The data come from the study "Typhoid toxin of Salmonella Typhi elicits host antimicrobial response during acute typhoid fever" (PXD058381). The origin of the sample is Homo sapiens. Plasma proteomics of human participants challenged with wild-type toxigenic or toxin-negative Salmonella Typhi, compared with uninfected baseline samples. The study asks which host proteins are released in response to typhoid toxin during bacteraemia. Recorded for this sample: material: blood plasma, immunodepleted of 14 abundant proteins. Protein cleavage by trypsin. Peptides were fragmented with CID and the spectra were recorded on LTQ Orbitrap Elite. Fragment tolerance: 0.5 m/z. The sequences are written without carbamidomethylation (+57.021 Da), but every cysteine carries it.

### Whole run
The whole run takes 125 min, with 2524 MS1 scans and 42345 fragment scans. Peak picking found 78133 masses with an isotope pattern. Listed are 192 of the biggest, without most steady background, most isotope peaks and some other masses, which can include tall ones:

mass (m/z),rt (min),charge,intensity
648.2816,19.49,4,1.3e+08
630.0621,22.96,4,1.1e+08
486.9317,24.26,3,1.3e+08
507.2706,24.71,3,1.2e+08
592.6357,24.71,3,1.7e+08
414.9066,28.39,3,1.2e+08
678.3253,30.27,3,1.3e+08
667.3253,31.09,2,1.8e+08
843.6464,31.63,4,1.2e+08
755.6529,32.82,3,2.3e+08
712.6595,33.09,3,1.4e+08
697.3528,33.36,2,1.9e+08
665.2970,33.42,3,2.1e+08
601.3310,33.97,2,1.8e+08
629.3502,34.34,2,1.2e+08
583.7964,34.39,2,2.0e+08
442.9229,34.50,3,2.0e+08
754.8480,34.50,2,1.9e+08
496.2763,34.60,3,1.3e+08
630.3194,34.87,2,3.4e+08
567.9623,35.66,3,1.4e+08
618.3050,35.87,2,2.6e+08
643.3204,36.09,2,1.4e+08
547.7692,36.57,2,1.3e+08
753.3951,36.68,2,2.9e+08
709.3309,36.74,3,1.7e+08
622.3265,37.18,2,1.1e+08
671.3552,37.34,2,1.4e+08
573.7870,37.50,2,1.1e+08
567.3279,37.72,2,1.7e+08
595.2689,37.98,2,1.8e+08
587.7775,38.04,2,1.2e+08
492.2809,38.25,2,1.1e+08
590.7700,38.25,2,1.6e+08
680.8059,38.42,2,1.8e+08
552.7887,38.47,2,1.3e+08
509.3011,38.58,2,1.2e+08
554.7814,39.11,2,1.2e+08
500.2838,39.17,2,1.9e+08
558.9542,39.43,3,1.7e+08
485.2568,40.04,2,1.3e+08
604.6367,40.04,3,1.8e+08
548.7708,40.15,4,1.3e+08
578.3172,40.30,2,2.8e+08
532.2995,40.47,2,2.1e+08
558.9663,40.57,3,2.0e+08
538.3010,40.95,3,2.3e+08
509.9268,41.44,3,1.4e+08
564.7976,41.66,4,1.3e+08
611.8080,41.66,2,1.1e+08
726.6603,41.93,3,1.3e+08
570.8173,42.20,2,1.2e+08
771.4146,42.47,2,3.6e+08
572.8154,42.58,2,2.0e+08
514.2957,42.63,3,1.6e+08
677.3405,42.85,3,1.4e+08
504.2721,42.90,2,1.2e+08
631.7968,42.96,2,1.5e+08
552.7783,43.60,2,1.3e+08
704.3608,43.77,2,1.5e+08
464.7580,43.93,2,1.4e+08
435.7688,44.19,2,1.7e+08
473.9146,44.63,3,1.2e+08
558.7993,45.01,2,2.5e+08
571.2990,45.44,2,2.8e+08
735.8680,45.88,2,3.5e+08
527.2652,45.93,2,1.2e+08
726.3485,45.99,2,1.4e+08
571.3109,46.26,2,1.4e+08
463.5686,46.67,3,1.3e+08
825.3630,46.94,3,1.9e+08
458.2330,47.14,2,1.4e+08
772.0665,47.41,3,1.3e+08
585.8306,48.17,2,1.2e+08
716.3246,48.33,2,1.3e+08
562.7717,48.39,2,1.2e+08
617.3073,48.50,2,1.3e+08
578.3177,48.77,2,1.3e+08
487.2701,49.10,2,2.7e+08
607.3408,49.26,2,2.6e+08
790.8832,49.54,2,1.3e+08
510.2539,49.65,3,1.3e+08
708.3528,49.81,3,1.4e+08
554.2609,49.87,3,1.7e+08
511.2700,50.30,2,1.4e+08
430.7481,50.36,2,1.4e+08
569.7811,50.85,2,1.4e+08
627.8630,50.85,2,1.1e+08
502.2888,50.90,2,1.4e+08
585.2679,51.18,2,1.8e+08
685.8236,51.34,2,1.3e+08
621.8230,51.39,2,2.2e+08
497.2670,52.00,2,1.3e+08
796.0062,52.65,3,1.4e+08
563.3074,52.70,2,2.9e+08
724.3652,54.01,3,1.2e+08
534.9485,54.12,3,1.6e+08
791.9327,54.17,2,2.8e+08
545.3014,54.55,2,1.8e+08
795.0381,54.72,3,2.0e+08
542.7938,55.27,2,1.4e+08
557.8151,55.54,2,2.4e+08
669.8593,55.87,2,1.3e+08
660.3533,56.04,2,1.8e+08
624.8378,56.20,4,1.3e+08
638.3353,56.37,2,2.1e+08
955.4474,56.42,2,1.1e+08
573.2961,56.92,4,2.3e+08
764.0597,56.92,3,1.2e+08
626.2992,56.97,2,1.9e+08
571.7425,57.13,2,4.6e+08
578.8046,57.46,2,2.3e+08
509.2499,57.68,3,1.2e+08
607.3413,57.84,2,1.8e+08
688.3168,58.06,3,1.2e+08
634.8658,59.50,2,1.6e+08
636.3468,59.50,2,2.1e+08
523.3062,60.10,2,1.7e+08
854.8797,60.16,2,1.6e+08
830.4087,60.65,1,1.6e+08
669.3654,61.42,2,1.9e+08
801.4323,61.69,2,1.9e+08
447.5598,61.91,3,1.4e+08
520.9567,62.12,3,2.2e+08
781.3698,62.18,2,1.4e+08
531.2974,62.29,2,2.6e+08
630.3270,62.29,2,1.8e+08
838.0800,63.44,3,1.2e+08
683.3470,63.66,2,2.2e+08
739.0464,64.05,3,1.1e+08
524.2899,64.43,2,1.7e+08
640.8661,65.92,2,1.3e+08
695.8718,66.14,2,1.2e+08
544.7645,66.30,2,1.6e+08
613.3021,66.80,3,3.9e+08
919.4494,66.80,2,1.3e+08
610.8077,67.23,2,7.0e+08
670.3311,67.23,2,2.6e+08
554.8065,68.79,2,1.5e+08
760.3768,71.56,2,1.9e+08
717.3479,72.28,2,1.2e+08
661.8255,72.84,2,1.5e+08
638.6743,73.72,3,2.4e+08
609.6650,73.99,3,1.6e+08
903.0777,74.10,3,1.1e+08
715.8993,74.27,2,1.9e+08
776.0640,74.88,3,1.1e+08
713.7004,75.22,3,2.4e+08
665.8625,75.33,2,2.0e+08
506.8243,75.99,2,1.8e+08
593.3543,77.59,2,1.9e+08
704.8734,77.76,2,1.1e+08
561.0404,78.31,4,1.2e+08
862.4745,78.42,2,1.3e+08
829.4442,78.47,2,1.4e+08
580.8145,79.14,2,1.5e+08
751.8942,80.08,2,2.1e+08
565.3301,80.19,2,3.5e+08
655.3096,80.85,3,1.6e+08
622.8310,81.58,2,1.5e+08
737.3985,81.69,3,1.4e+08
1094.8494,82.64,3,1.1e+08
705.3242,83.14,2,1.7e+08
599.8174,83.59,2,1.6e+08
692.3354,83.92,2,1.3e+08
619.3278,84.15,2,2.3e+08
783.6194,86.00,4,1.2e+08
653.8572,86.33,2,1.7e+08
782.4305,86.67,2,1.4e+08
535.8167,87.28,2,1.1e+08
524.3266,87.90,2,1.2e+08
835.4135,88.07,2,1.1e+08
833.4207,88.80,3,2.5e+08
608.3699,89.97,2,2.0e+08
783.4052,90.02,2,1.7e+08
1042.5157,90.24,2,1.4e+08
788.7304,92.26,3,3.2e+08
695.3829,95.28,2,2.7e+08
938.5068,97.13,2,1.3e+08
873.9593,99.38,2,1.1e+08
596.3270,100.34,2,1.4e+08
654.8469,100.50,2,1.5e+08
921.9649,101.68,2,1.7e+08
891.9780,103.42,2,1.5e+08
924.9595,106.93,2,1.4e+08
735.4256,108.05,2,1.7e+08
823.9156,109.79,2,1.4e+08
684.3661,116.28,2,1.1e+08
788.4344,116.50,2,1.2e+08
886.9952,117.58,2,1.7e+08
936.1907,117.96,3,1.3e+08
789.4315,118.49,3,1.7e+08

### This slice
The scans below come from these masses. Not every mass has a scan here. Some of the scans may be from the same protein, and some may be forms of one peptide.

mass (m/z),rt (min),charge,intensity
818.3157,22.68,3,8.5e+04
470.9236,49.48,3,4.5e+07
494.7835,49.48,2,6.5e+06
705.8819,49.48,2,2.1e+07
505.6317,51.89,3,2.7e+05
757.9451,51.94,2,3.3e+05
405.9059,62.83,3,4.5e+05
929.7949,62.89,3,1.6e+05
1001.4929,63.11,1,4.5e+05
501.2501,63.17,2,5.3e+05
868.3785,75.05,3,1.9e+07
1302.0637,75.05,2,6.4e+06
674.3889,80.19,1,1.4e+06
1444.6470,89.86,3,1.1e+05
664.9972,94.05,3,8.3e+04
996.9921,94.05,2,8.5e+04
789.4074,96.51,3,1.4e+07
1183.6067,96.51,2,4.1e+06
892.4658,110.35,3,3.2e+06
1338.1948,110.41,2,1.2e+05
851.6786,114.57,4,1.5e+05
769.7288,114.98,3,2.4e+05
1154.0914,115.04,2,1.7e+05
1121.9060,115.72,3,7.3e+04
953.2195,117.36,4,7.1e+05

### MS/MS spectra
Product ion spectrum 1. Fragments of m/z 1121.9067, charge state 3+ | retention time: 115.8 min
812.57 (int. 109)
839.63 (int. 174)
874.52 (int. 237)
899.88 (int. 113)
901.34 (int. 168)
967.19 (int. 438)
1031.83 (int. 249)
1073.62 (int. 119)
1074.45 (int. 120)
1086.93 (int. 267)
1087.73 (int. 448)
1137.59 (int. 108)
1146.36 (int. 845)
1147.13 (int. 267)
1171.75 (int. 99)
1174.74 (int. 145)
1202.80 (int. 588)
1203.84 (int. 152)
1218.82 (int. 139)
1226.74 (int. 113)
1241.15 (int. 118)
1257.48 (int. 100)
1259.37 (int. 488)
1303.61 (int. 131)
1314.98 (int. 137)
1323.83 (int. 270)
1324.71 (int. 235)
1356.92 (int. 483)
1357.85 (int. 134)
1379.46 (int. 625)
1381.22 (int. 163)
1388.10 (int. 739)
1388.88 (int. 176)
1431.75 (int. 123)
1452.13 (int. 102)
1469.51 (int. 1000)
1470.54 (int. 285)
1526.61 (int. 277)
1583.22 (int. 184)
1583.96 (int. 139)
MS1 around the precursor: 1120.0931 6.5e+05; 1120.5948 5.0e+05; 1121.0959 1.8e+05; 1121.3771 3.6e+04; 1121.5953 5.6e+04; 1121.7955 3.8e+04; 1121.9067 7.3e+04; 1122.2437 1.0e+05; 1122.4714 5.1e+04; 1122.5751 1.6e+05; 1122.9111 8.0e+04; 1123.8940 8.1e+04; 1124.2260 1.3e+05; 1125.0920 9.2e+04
Matched peaks: 901.34: y8 | 1257.48: y11 | 874.52: y16²⁺ | 967.19: y18²⁺ | 1031.83: y19²⁺ | 1146.36: y21²⁺ | 1202.80: y22²⁺ | 1259.37: y23²⁺ | 1323.83: y24²⁺ | 1388.10: y25²⁺ | 1469.51: y26²⁺ | 1583.22: y28²⁺ | 1073.62: b9 | 1431.75: b12 | 1174.74: b21²⁺ or b10
First choice: AQNLYQELLTQEGQASFQGLKDNVFD[Dehydrated]GLVR
Confidence: 0.25
Could also be: AQNLYQELLTQEGQASFQGLKD[Dehydrated]NVFDGLVR (prob. 0.10)
Same sequence; the site is what is uncertain.

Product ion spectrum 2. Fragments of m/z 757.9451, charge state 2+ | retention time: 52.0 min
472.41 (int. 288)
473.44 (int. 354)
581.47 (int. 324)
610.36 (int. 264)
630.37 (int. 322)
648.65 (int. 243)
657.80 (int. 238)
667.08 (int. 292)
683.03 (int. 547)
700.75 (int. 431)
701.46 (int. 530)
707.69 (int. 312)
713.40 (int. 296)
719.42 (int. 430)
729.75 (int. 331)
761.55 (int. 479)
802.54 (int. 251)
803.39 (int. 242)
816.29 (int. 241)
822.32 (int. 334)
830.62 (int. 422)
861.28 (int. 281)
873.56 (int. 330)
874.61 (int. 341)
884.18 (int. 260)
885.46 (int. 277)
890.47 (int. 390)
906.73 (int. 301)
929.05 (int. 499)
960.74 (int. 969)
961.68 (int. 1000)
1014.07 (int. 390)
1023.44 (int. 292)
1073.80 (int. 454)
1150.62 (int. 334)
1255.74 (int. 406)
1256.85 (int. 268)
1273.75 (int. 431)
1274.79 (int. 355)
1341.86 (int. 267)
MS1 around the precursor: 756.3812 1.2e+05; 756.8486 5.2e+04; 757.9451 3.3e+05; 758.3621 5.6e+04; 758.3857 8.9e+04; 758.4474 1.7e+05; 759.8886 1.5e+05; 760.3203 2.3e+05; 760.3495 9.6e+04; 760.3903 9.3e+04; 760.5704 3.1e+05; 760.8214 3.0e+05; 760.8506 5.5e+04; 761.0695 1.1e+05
Matched peaks: 630.37: y5 | 701.46: y6 | 802.54: y7 | 873.56: y8 | 960.74: y9 | 1073.80: y10 | 1273.75: y12 | 713.40: b7 | 885.46: b9 | 1255.74: b12 | 1256.85: b12+i | 1274.79: y12+i
First choice: KIAELSATAQEIIK
Confidence: 0.99
Could also be: none close

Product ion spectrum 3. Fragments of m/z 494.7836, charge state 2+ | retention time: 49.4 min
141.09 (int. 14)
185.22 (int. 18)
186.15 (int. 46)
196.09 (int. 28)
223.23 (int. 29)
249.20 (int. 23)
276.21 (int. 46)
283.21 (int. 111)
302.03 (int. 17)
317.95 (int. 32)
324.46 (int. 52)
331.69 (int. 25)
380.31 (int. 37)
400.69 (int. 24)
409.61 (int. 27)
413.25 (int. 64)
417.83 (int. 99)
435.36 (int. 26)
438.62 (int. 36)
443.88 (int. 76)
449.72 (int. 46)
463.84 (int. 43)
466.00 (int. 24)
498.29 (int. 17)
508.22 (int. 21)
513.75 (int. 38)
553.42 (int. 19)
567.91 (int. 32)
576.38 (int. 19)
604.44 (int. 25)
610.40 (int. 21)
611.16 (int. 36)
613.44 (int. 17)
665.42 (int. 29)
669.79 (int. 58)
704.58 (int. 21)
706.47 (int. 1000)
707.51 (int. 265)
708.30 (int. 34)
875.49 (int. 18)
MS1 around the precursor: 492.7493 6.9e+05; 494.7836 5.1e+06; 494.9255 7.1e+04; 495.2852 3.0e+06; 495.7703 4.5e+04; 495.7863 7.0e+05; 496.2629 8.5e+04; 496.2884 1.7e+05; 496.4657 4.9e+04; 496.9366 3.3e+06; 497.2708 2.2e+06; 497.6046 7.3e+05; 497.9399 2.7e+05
Matched peaks: 276.21: y2 | 706.47: y6 | 417.83: y7²⁺ | 283.21: b3 | 380.31: b4 | 707.51: y6+i
First choice: PGKPGIYTR
Confidence: 0.90
Could also be: none close

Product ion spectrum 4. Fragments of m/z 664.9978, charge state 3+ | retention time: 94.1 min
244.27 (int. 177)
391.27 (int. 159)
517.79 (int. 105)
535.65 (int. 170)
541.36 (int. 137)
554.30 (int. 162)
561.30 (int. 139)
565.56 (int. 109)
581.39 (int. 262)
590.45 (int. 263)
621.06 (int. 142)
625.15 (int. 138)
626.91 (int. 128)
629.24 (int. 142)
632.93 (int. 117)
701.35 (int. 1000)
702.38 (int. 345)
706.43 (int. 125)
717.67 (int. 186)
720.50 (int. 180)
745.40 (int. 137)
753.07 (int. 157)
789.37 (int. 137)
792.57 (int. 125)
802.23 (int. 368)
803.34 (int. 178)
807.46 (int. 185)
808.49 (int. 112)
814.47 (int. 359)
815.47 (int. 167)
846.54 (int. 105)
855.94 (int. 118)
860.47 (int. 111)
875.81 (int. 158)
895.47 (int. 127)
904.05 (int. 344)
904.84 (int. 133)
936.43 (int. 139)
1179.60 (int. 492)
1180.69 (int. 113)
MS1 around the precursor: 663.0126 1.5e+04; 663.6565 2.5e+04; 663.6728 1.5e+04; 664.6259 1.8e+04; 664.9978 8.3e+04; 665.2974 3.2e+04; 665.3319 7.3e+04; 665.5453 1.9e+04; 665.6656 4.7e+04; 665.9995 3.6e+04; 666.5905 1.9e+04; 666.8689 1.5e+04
Matched peaks: 244.27: y2 | 391.27: y3 | 554.30: y4 | 701.35: y5 | 814.47: y6 | 706.43: b6 | 807.46: b7 | 936.43: b8 | 1179.60: b10 | 590.45: b10²⁺ | 720.50: b12²⁺ | 802.23: b13²⁺ | 875.81: b14²⁺ | 860.47: y14-H2O²⁺ | 789.37: b7-H2O | 581.39: b10-H2O²⁺ | 702.38: y5+i | 808.49: b7+i | 815.47: y6+i | 1180.69: b10+i
First choice: [Formyl]-VQEAHLTEDQIFYFPK
Confidence: 0.85
Could also be: none close

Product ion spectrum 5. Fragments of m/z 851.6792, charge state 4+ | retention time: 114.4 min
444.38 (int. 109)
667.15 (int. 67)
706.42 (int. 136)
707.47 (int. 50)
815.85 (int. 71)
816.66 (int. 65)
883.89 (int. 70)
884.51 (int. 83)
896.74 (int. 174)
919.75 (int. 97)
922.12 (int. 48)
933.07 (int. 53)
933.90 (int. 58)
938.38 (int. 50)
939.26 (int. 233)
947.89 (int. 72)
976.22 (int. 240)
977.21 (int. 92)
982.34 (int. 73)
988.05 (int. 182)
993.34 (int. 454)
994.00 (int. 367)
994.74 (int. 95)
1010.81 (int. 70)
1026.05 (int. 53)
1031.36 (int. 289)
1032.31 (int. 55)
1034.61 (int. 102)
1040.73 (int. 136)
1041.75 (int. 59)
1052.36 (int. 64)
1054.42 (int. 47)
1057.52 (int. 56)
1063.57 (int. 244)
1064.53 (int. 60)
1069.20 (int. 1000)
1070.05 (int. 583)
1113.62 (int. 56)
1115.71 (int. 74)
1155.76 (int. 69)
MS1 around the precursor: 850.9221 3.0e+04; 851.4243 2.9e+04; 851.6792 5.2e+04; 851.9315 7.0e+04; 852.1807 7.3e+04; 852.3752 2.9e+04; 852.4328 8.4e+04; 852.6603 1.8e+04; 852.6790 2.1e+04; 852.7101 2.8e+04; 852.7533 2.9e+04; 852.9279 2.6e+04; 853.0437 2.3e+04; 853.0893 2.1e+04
Matched peaks: 444.38: y4 | 706.42: y6 | 919.75: y8 | 1034.61: y9 | 667.15: y12²⁺ | 976.22: y18²⁺ | 1040.73: y19²⁺ | 993.34: y26³⁺ | 1069.20: y28³⁺ | 939.26: y25³⁺ or y17-NH3²⁺ | 707.47: y6+i
First choice: AQNLYQELLTQEGQASFQGLKDNVFDGLVR + a sodium ion in place of a proton (+21.982 Da) (site open)
Confidence: 0.40
Could also be: none close

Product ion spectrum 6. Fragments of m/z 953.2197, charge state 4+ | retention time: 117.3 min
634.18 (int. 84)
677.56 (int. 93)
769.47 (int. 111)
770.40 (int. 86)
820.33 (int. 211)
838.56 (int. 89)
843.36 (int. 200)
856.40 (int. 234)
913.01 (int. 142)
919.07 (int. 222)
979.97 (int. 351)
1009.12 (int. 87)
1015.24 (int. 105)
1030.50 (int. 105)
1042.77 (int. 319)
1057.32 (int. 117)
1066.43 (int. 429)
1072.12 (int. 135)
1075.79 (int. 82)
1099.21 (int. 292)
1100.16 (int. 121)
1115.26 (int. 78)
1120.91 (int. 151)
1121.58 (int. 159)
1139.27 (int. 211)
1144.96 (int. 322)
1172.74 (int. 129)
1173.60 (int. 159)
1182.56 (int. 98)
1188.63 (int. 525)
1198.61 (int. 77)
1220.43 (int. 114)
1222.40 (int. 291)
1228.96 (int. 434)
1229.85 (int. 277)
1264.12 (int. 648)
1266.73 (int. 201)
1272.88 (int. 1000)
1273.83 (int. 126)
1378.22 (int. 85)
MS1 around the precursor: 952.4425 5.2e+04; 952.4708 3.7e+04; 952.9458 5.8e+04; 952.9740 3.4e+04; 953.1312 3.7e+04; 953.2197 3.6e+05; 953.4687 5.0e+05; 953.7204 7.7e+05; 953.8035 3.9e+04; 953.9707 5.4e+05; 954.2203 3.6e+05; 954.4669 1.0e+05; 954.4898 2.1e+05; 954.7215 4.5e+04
Matched peaks: 769.47: y7 | 856.40: y8 | 1266.73: y12 | 677.56: y13²⁺ | 1042.77: b18²⁺ | 1099.21: b19²⁺ | 1172.74: b20²⁺ | 1228.96: b21²⁺ | 1272.88: b22²⁺ | 1072.12: b29³⁺ | 1144.96: b31³⁺ | 1188.63: b32³⁺ | 919.07: b24³⁺ or b16-H2O²⁺
First choice: FATTFYQHLADSKNDN[Deamidated]DNIFLSPLSISTAFAMTK
Confidence: 0.25
Could also be: FATTFYQHLADSKN[Deamidated]DNDNIFLSPLSISTAFAMTK (prob. 0.25); FATTFYQHLADSKNDNDN[Deamidated]IFLSPLSISTAFAMTK (prob. 0.20); FATTFYQ[Deamidated]HLADSKNDNDNIFLSPLSISTAFAMTK (prob. 0.10)
Same sequence; the site is what is uncertain.

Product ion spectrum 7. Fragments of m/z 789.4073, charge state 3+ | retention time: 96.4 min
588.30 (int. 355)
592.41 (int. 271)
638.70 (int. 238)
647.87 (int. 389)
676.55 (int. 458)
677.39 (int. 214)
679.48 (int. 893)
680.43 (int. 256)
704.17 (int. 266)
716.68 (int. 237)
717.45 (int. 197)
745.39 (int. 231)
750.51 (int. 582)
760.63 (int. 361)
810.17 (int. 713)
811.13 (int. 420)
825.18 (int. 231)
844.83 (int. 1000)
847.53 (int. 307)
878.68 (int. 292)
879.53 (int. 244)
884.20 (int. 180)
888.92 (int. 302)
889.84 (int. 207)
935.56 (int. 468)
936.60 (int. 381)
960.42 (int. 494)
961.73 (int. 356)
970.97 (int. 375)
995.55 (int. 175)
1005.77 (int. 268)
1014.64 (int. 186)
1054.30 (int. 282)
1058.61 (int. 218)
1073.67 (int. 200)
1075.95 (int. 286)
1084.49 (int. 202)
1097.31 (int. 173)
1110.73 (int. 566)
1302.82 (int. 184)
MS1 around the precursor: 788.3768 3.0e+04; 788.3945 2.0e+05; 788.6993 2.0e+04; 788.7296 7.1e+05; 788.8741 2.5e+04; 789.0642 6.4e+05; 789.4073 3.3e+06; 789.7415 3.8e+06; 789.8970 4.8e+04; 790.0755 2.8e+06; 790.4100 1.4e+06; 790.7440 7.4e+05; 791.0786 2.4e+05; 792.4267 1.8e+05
Matched peaks: 592.41: y5 | 679.48: y6 | 750.51: y7 | 878.68: y8 | 935.56: y9 | 704.17: y13²⁺ | 760.63: y14²⁺ | 825.18: y15²⁺ | 888.92: y16²⁺ | 970.97: y17²⁺ | 1084.49: y19²⁺ | 847.53: b7 | 960.42: b8 | 1073.67: b9 | 1302.82: b11 | 716.68: b12²⁺ | 844.83: b15²⁺ | 961.73: b17²⁺ | 1054.30: b19²⁺ | 1110.73: b20²⁺ | 680.43: y6+i
First choice: AQNLYQELLTQEGQASFQGLK
Confidence: 0.99
Could also be: none close

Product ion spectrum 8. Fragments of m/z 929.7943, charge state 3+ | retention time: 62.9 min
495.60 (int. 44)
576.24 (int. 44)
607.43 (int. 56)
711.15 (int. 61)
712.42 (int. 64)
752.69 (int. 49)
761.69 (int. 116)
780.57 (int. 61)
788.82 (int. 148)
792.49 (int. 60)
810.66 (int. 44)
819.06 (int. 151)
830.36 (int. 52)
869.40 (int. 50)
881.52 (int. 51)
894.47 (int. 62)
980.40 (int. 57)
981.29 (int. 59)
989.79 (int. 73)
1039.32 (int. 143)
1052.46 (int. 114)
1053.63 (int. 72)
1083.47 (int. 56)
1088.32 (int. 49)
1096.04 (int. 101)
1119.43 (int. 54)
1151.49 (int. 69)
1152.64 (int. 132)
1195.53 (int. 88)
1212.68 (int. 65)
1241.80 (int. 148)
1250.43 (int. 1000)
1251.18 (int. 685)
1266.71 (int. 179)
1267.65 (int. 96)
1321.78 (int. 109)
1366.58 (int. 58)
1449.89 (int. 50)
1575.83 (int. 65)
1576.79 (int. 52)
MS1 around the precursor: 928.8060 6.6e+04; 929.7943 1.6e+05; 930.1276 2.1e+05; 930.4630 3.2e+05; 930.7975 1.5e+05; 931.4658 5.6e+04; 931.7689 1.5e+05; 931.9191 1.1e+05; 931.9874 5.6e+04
Matched peaks: 711.15: y5 | 1052.46: y8 | 1151.49: y9 | 576.24: y9²⁺ | 1266.71: y10 | 1575.83: y13 | 788.82: y13²⁺ | 1250.43: y21²⁺ | 1083.47: b9 | 1212.68: b10 | 761.69: b13²⁺ | 819.06: b14²⁺ | 989.79: b17²⁺ | 1039.32: b18²⁺ | 792.49: y6-H2O | 830.36: b7-NH3 | 1195.53: b10-NH3 | 1053.63: y8+i | 1267.65: y10+i | 1576.79: y13+i
First choice: CKPVNTFVHEPLVDVQNVCFQEK
Confidence: 0.90
Could also be: none close

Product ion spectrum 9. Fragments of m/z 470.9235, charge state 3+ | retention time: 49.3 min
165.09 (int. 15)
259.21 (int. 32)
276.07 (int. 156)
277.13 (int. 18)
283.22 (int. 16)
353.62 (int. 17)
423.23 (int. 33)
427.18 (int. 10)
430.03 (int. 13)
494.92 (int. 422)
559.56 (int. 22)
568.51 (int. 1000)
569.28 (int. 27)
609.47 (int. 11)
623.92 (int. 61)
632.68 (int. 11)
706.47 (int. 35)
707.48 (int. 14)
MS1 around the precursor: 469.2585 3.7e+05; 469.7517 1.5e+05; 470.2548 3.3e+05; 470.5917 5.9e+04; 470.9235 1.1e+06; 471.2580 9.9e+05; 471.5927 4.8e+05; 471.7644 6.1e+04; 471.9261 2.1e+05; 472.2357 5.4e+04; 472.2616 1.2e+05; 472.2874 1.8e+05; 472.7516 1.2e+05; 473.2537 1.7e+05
Matched peaks: 706.47: y6 | 494.92: y9²⁺ | 423.23: b3 | 276.07: b2 or y2 | 568.51: y10²⁺ or b10²⁺ | 707.48: y6+i
First choice: FQFPGKPGIYTR
Confidence: 0.99
Could also be: none close

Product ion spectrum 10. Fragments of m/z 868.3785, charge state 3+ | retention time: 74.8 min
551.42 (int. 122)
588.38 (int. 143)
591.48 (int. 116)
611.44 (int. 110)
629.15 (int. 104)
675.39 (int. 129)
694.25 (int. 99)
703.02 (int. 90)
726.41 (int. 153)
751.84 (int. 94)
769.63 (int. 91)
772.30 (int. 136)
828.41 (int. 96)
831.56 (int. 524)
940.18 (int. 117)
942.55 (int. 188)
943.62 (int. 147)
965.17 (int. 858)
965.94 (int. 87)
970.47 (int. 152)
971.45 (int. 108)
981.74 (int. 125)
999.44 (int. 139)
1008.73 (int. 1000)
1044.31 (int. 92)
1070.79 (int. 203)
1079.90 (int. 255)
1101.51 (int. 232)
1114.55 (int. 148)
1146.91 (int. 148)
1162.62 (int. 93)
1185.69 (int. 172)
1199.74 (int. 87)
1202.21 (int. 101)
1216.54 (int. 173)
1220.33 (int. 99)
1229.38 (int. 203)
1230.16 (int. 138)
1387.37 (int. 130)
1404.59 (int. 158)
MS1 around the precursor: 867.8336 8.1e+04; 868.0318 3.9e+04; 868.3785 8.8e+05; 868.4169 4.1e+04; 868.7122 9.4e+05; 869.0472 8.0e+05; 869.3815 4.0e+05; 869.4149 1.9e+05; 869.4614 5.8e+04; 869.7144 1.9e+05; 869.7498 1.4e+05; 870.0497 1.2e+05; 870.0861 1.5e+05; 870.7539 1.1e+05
Matched peaks: 611.44: y5 | 726.41: y6 | 970.47: y8 | 1101.51: y9 | 1216.54: y10 | 1404.59: y12 | 703.02: y12²⁺ | 831.56: y15²⁺ | 965.17: y18²⁺ | 1008.73: y19²⁺ | 1044.31: y20²⁺ | 1079.90: y21²⁺ | 588.38: b7 | 675.39: b8 | 942.55: b11 | 1199.74: b14 | 629.15: b15²⁺ | 751.84: b17²⁺ | 1185.69: b24²⁺ | 1229.38: b25²⁺ | 591.48: b14-H2O²⁺ | 999.44: b12 or y19-H2O²⁺ | 971.45: y8+i
First choice: GISTSAASPAVGTVGMDMDEDDDFSK
Confidence: 0.99
Could also be: none close

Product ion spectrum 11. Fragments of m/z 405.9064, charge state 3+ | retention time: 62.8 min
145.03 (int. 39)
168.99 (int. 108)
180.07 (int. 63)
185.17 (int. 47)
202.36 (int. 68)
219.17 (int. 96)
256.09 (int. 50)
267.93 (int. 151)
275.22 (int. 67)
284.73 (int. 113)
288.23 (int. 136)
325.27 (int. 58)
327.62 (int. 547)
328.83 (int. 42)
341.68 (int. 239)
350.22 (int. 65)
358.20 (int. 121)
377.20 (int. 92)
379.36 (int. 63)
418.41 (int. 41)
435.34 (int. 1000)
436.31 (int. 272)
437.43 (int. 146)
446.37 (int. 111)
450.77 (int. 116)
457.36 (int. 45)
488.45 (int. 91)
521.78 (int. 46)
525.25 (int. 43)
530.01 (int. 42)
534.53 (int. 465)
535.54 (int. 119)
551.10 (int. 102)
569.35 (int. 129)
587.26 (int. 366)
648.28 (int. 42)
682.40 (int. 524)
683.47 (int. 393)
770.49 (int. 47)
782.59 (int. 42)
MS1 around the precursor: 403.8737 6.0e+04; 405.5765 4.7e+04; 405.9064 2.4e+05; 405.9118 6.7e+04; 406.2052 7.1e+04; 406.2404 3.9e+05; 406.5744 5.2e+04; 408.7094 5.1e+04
Matched peaks: 288.23: y2 | 435.34: y3 | 534.53: y4 | 267.93: y4²⁺ | 446.37: y7²⁺ | 168.99: b2 | 325.27: b3 | 569.35: b5 | 682.40: b6 | 341.68: b6²⁺ | 436.31: y3+i | 535.54: y4+i
First choice: AN[Ammonia-loss]RPFLVFIR
Confidence: 0.70
Could also be: none close

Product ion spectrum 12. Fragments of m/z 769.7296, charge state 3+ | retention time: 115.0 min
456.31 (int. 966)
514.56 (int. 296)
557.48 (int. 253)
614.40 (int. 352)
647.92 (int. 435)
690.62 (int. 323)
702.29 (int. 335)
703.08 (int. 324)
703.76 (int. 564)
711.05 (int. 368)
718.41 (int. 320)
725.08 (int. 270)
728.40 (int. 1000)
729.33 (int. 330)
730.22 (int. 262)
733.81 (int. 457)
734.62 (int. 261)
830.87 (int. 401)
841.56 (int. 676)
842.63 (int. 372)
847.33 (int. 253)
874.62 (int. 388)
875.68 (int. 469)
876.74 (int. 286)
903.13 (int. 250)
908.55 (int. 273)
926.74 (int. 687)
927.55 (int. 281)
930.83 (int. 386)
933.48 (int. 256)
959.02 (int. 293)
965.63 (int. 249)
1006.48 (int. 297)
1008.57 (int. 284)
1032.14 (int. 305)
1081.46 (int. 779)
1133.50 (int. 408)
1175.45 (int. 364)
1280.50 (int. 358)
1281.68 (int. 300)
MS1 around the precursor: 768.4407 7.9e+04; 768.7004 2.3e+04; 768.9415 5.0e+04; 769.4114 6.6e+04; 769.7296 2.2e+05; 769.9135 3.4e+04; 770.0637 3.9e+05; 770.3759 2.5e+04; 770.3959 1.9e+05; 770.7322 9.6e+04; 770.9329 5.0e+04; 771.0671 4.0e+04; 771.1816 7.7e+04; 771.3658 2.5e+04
Matched peaks: 456.31: y4 | 557.48: y5 | 614.40: y6 | 728.40: y7 | 841.56: y8 | 514.56: y9²⁺ | 933.48: b9 | 1133.50: b11 | 1280.50: b12 | 733.81: b13²⁺ | 847.33: b15²⁺ | 926.74: b17²⁺ | 1081.46: b20²⁺ | 959.02: y18-H2O²⁺ | 725.08: b13-H2O²⁺ | 729.33: y7+i | 842.63: y8+i | 1281.68: b12+i
First choice: VSWESSSGIAEFWINGTPLVK
Confidence: 0.90
Could also be: none close

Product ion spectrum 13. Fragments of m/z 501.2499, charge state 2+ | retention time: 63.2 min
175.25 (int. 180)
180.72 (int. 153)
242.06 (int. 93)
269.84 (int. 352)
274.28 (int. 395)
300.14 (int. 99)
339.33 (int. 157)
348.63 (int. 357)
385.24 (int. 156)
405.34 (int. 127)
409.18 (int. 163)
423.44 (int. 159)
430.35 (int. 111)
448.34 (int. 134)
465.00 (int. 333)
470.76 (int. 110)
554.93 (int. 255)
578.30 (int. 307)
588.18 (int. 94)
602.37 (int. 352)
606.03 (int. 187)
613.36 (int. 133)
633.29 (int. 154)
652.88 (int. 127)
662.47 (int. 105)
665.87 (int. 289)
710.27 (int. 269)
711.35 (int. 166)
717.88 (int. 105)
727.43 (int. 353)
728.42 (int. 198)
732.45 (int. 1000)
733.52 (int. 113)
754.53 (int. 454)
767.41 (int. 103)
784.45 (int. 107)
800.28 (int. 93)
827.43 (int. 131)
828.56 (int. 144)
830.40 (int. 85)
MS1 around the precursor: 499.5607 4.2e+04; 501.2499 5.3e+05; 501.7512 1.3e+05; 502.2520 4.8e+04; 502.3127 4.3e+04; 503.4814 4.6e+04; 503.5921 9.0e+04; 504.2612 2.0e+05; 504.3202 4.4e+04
Matched peaks: 175.25: y1 | 274.28: y2 | 732.45: y6 | 423.44: y7²⁺ | 385.24: b3 | 613.36: b5 | 827.43: b7 | 733.52: y6+i
First choice: [Formyl]-QIDDIDVR
Confidence: 0.90
Could also be: none close

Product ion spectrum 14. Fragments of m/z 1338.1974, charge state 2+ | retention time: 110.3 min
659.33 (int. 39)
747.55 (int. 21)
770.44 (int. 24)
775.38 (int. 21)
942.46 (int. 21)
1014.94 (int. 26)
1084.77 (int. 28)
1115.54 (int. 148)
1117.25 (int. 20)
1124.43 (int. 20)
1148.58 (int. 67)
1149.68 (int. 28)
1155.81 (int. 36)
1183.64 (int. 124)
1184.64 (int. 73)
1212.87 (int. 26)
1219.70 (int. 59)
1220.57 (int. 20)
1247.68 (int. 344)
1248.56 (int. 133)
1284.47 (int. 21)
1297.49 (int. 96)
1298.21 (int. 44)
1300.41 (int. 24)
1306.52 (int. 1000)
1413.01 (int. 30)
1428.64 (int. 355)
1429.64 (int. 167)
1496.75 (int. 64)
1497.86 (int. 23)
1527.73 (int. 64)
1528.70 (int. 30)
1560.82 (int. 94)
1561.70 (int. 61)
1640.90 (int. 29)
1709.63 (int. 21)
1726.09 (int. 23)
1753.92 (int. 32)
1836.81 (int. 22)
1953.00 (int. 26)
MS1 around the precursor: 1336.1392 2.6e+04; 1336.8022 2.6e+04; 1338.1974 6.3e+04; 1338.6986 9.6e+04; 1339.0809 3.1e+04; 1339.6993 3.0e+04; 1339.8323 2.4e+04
Matched peaks: 659.33: y5 | 1115.54: y9 | 1428.64: y12 | 1527.73: y13 | 1640.90: y14 | 1753.92: y15 | 775.38: b6 | 1148.58: b9 | 1247.68: b10 | 1560.82: b13 | 747.55: a6 | 1219.70: a10 | 1149.68: b9+i | 1248.56: b10+i | 1429.64: y12+i | 1528.70: y13+i | 1561.70: b13+i
First choice: FNRPFLM[Oxidation]IIVPTDTQNIFFMSK
Confidence: 0.90
Could also be: none close

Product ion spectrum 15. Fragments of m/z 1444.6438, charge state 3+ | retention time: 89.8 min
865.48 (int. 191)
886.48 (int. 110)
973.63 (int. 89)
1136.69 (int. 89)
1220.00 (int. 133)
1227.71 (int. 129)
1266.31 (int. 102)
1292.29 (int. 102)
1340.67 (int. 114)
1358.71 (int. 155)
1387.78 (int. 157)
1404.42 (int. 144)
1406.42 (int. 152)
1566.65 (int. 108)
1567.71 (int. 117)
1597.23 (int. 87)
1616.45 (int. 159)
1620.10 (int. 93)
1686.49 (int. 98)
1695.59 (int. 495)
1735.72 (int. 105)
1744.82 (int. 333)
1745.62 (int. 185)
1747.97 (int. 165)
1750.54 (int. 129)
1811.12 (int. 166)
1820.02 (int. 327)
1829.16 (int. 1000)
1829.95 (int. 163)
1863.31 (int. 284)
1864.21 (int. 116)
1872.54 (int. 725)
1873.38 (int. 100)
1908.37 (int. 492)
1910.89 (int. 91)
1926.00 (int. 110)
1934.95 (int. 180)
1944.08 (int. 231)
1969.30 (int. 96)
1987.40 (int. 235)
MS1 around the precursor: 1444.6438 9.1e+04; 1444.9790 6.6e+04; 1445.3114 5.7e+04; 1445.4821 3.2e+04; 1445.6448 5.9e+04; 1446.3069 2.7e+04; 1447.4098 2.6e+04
Compared with scan 10, this peptide measures about 1728.80 Da heavier. Shifted by that mass, divided by the ion's charge: that scan's y15²⁺ to 1695.59 (y29²⁺ here), y18²⁺ to 1829.16 (y32²⁺ here), y20²⁺ to 1908.37 (y34²⁺ here), y21²⁺ to 1944.08 (y35²⁺ here).
Matched peaks: 886.48: y8 | 973.63: y9 | 1136.69: y10 | 1747.97: y14 | 1695.59: y29²⁺ | 1744.82: y30²⁺ | 1829.16: y32²⁺ | 1872.54: y33²⁺ | 1908.37: y34²⁺ | 1944.08: y35²⁺ | 1987.40: y36²⁺ | 1387.78: b16 | 1934.95: y35-H2O²⁺ | 1220.00: y32³⁺ or b25-H2O²⁺
First choice: GISTSAASPAVGTVGMDMDEDDDFSKWN[Deamidated]FYYSPQSSPDKK
Confidence: 0.50
Could also be: GISTSAASPAVGTVGMDMDEDDDFSKWNFYYSPQSSPDKK isolated at M+1 (prob. 0.10)
A deamidated peptide is hard to tell from a heavier isotope of the unmodified one.

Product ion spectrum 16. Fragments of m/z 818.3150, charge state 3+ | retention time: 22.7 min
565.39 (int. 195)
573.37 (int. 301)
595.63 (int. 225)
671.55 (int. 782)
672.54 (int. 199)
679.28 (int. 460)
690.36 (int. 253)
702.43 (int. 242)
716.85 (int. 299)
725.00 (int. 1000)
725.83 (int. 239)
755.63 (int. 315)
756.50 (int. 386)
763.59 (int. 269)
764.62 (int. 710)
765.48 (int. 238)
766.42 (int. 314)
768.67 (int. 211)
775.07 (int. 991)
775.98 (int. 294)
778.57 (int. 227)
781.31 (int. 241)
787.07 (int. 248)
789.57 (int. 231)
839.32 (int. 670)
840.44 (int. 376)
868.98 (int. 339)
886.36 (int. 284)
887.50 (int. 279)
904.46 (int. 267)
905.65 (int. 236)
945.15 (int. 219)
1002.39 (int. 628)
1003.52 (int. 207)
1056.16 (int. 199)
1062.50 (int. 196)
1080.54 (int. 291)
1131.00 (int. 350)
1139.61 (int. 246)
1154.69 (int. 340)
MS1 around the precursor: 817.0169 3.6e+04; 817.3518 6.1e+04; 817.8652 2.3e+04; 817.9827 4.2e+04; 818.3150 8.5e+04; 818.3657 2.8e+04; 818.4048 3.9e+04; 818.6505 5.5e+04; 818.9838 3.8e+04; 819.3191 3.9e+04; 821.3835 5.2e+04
Matched peaks: 565.39: y4 | 679.28: y5 | 839.32: y6 | 1002.39: y7 | 775.07: y13²⁺ | 904.46: b8 | 1139.61: b20²⁺ | 886.36: b8-H2O | 716.85: b14-H2O²⁺ | 840.44: y6+i | 1003.52: y7+i
First choice: QHM[Oxidation]DSDSSPSSSSTYCNQMMR isolated at M+1
Confidence: 0.75
Could also be: none close

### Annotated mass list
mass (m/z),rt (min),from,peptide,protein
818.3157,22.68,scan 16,QHM[Oxidation]DSDSSPSSSSTYCNQMMR isolated at M+1 (uncertain),"RNASE1, if the peptide is right"
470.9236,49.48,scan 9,FQFPGKPGIYTR,APOB
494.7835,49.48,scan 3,PGKPGIYTR,APOB
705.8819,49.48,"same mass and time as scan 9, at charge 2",FQFPGKPGIYTR,APOB
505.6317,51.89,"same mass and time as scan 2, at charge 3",KIAELSATAQEIIK,APOB
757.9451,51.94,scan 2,KIAELSATAQEIIK,APOB
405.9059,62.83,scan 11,AN[Ammonia-loss]RPFLVFIR (uncertain),"SERPINC1, if the peptide is right"
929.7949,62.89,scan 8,CKPVNTFVHEPLVDVQNVCFQEK,RNASE1
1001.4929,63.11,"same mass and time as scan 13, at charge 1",[Formyl]-QIDDIDVR,APOB
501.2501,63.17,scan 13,[Formyl]-QIDDIDVR,APOB
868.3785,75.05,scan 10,GISTSAASPAVGTVGMDMDEDDDFSK,APOB
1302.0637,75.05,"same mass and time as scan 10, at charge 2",GISTSAASPAVGTVGMDMDEDDDFSK,APOB
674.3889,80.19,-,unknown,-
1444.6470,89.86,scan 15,GISTSAASPAVGTVGMDMDEDDDFSKWN[Deamidated]FYYSPQSSPDKK (uncertain),"APOB, if the peptide is right"
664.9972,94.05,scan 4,[Formyl]-VQEAHLTEDQIFYFPK,C8G
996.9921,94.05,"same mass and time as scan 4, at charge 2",[Formyl]-VQEAHLTEDQIFYFPK,C8G
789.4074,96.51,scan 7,AQNLYQELLTQEGQASFQGLK,APOB
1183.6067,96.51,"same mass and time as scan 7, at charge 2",AQNLYQELLTQEGQASFQGLK,APOB
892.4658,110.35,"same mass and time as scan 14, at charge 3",FNRPFLM[Oxidation]IIVPTDTQNIFFMSK,SERPINA3
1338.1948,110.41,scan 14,FNRPFLM[Oxidation]IIVPTDTQNIFFMSK,SERPINA3
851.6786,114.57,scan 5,AQNLYQELLTQEGQASFQGLKDNVFDGLVR with a sodium ion in place of a proton (+21.982 Da) (unlocalised) (only a guess),"APOB, if the peptide is right"
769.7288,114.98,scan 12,VSWESSSGIAEFWINGTPLVK,APCS
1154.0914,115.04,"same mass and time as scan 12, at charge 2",VSWESSSGIAEFWINGTPLVK,APCS
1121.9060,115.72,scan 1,AQNLYQELLTQEGQASFQGLKDNVFD[Dehydrated]GLVR (only a guess),"APOB, if the peptide is right"
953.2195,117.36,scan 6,FATTFYQHLADSKNDN[Deamidated]DNIFLSPLSISTAFAMTK (only a guess),"SERPINC1, if the peptide is right"

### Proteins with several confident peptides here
- Scans 2, 3, 7, 9, 10 and 13: 6 peptides of Apolipoprotein B-100 (APOB, P04114). These scans cover residues 3996-4021, 4122-4129, 4148-4168, 4202-4213 and 4465-4478 of its 4563 residues. Scans 1, 5 and 15 may belong here too.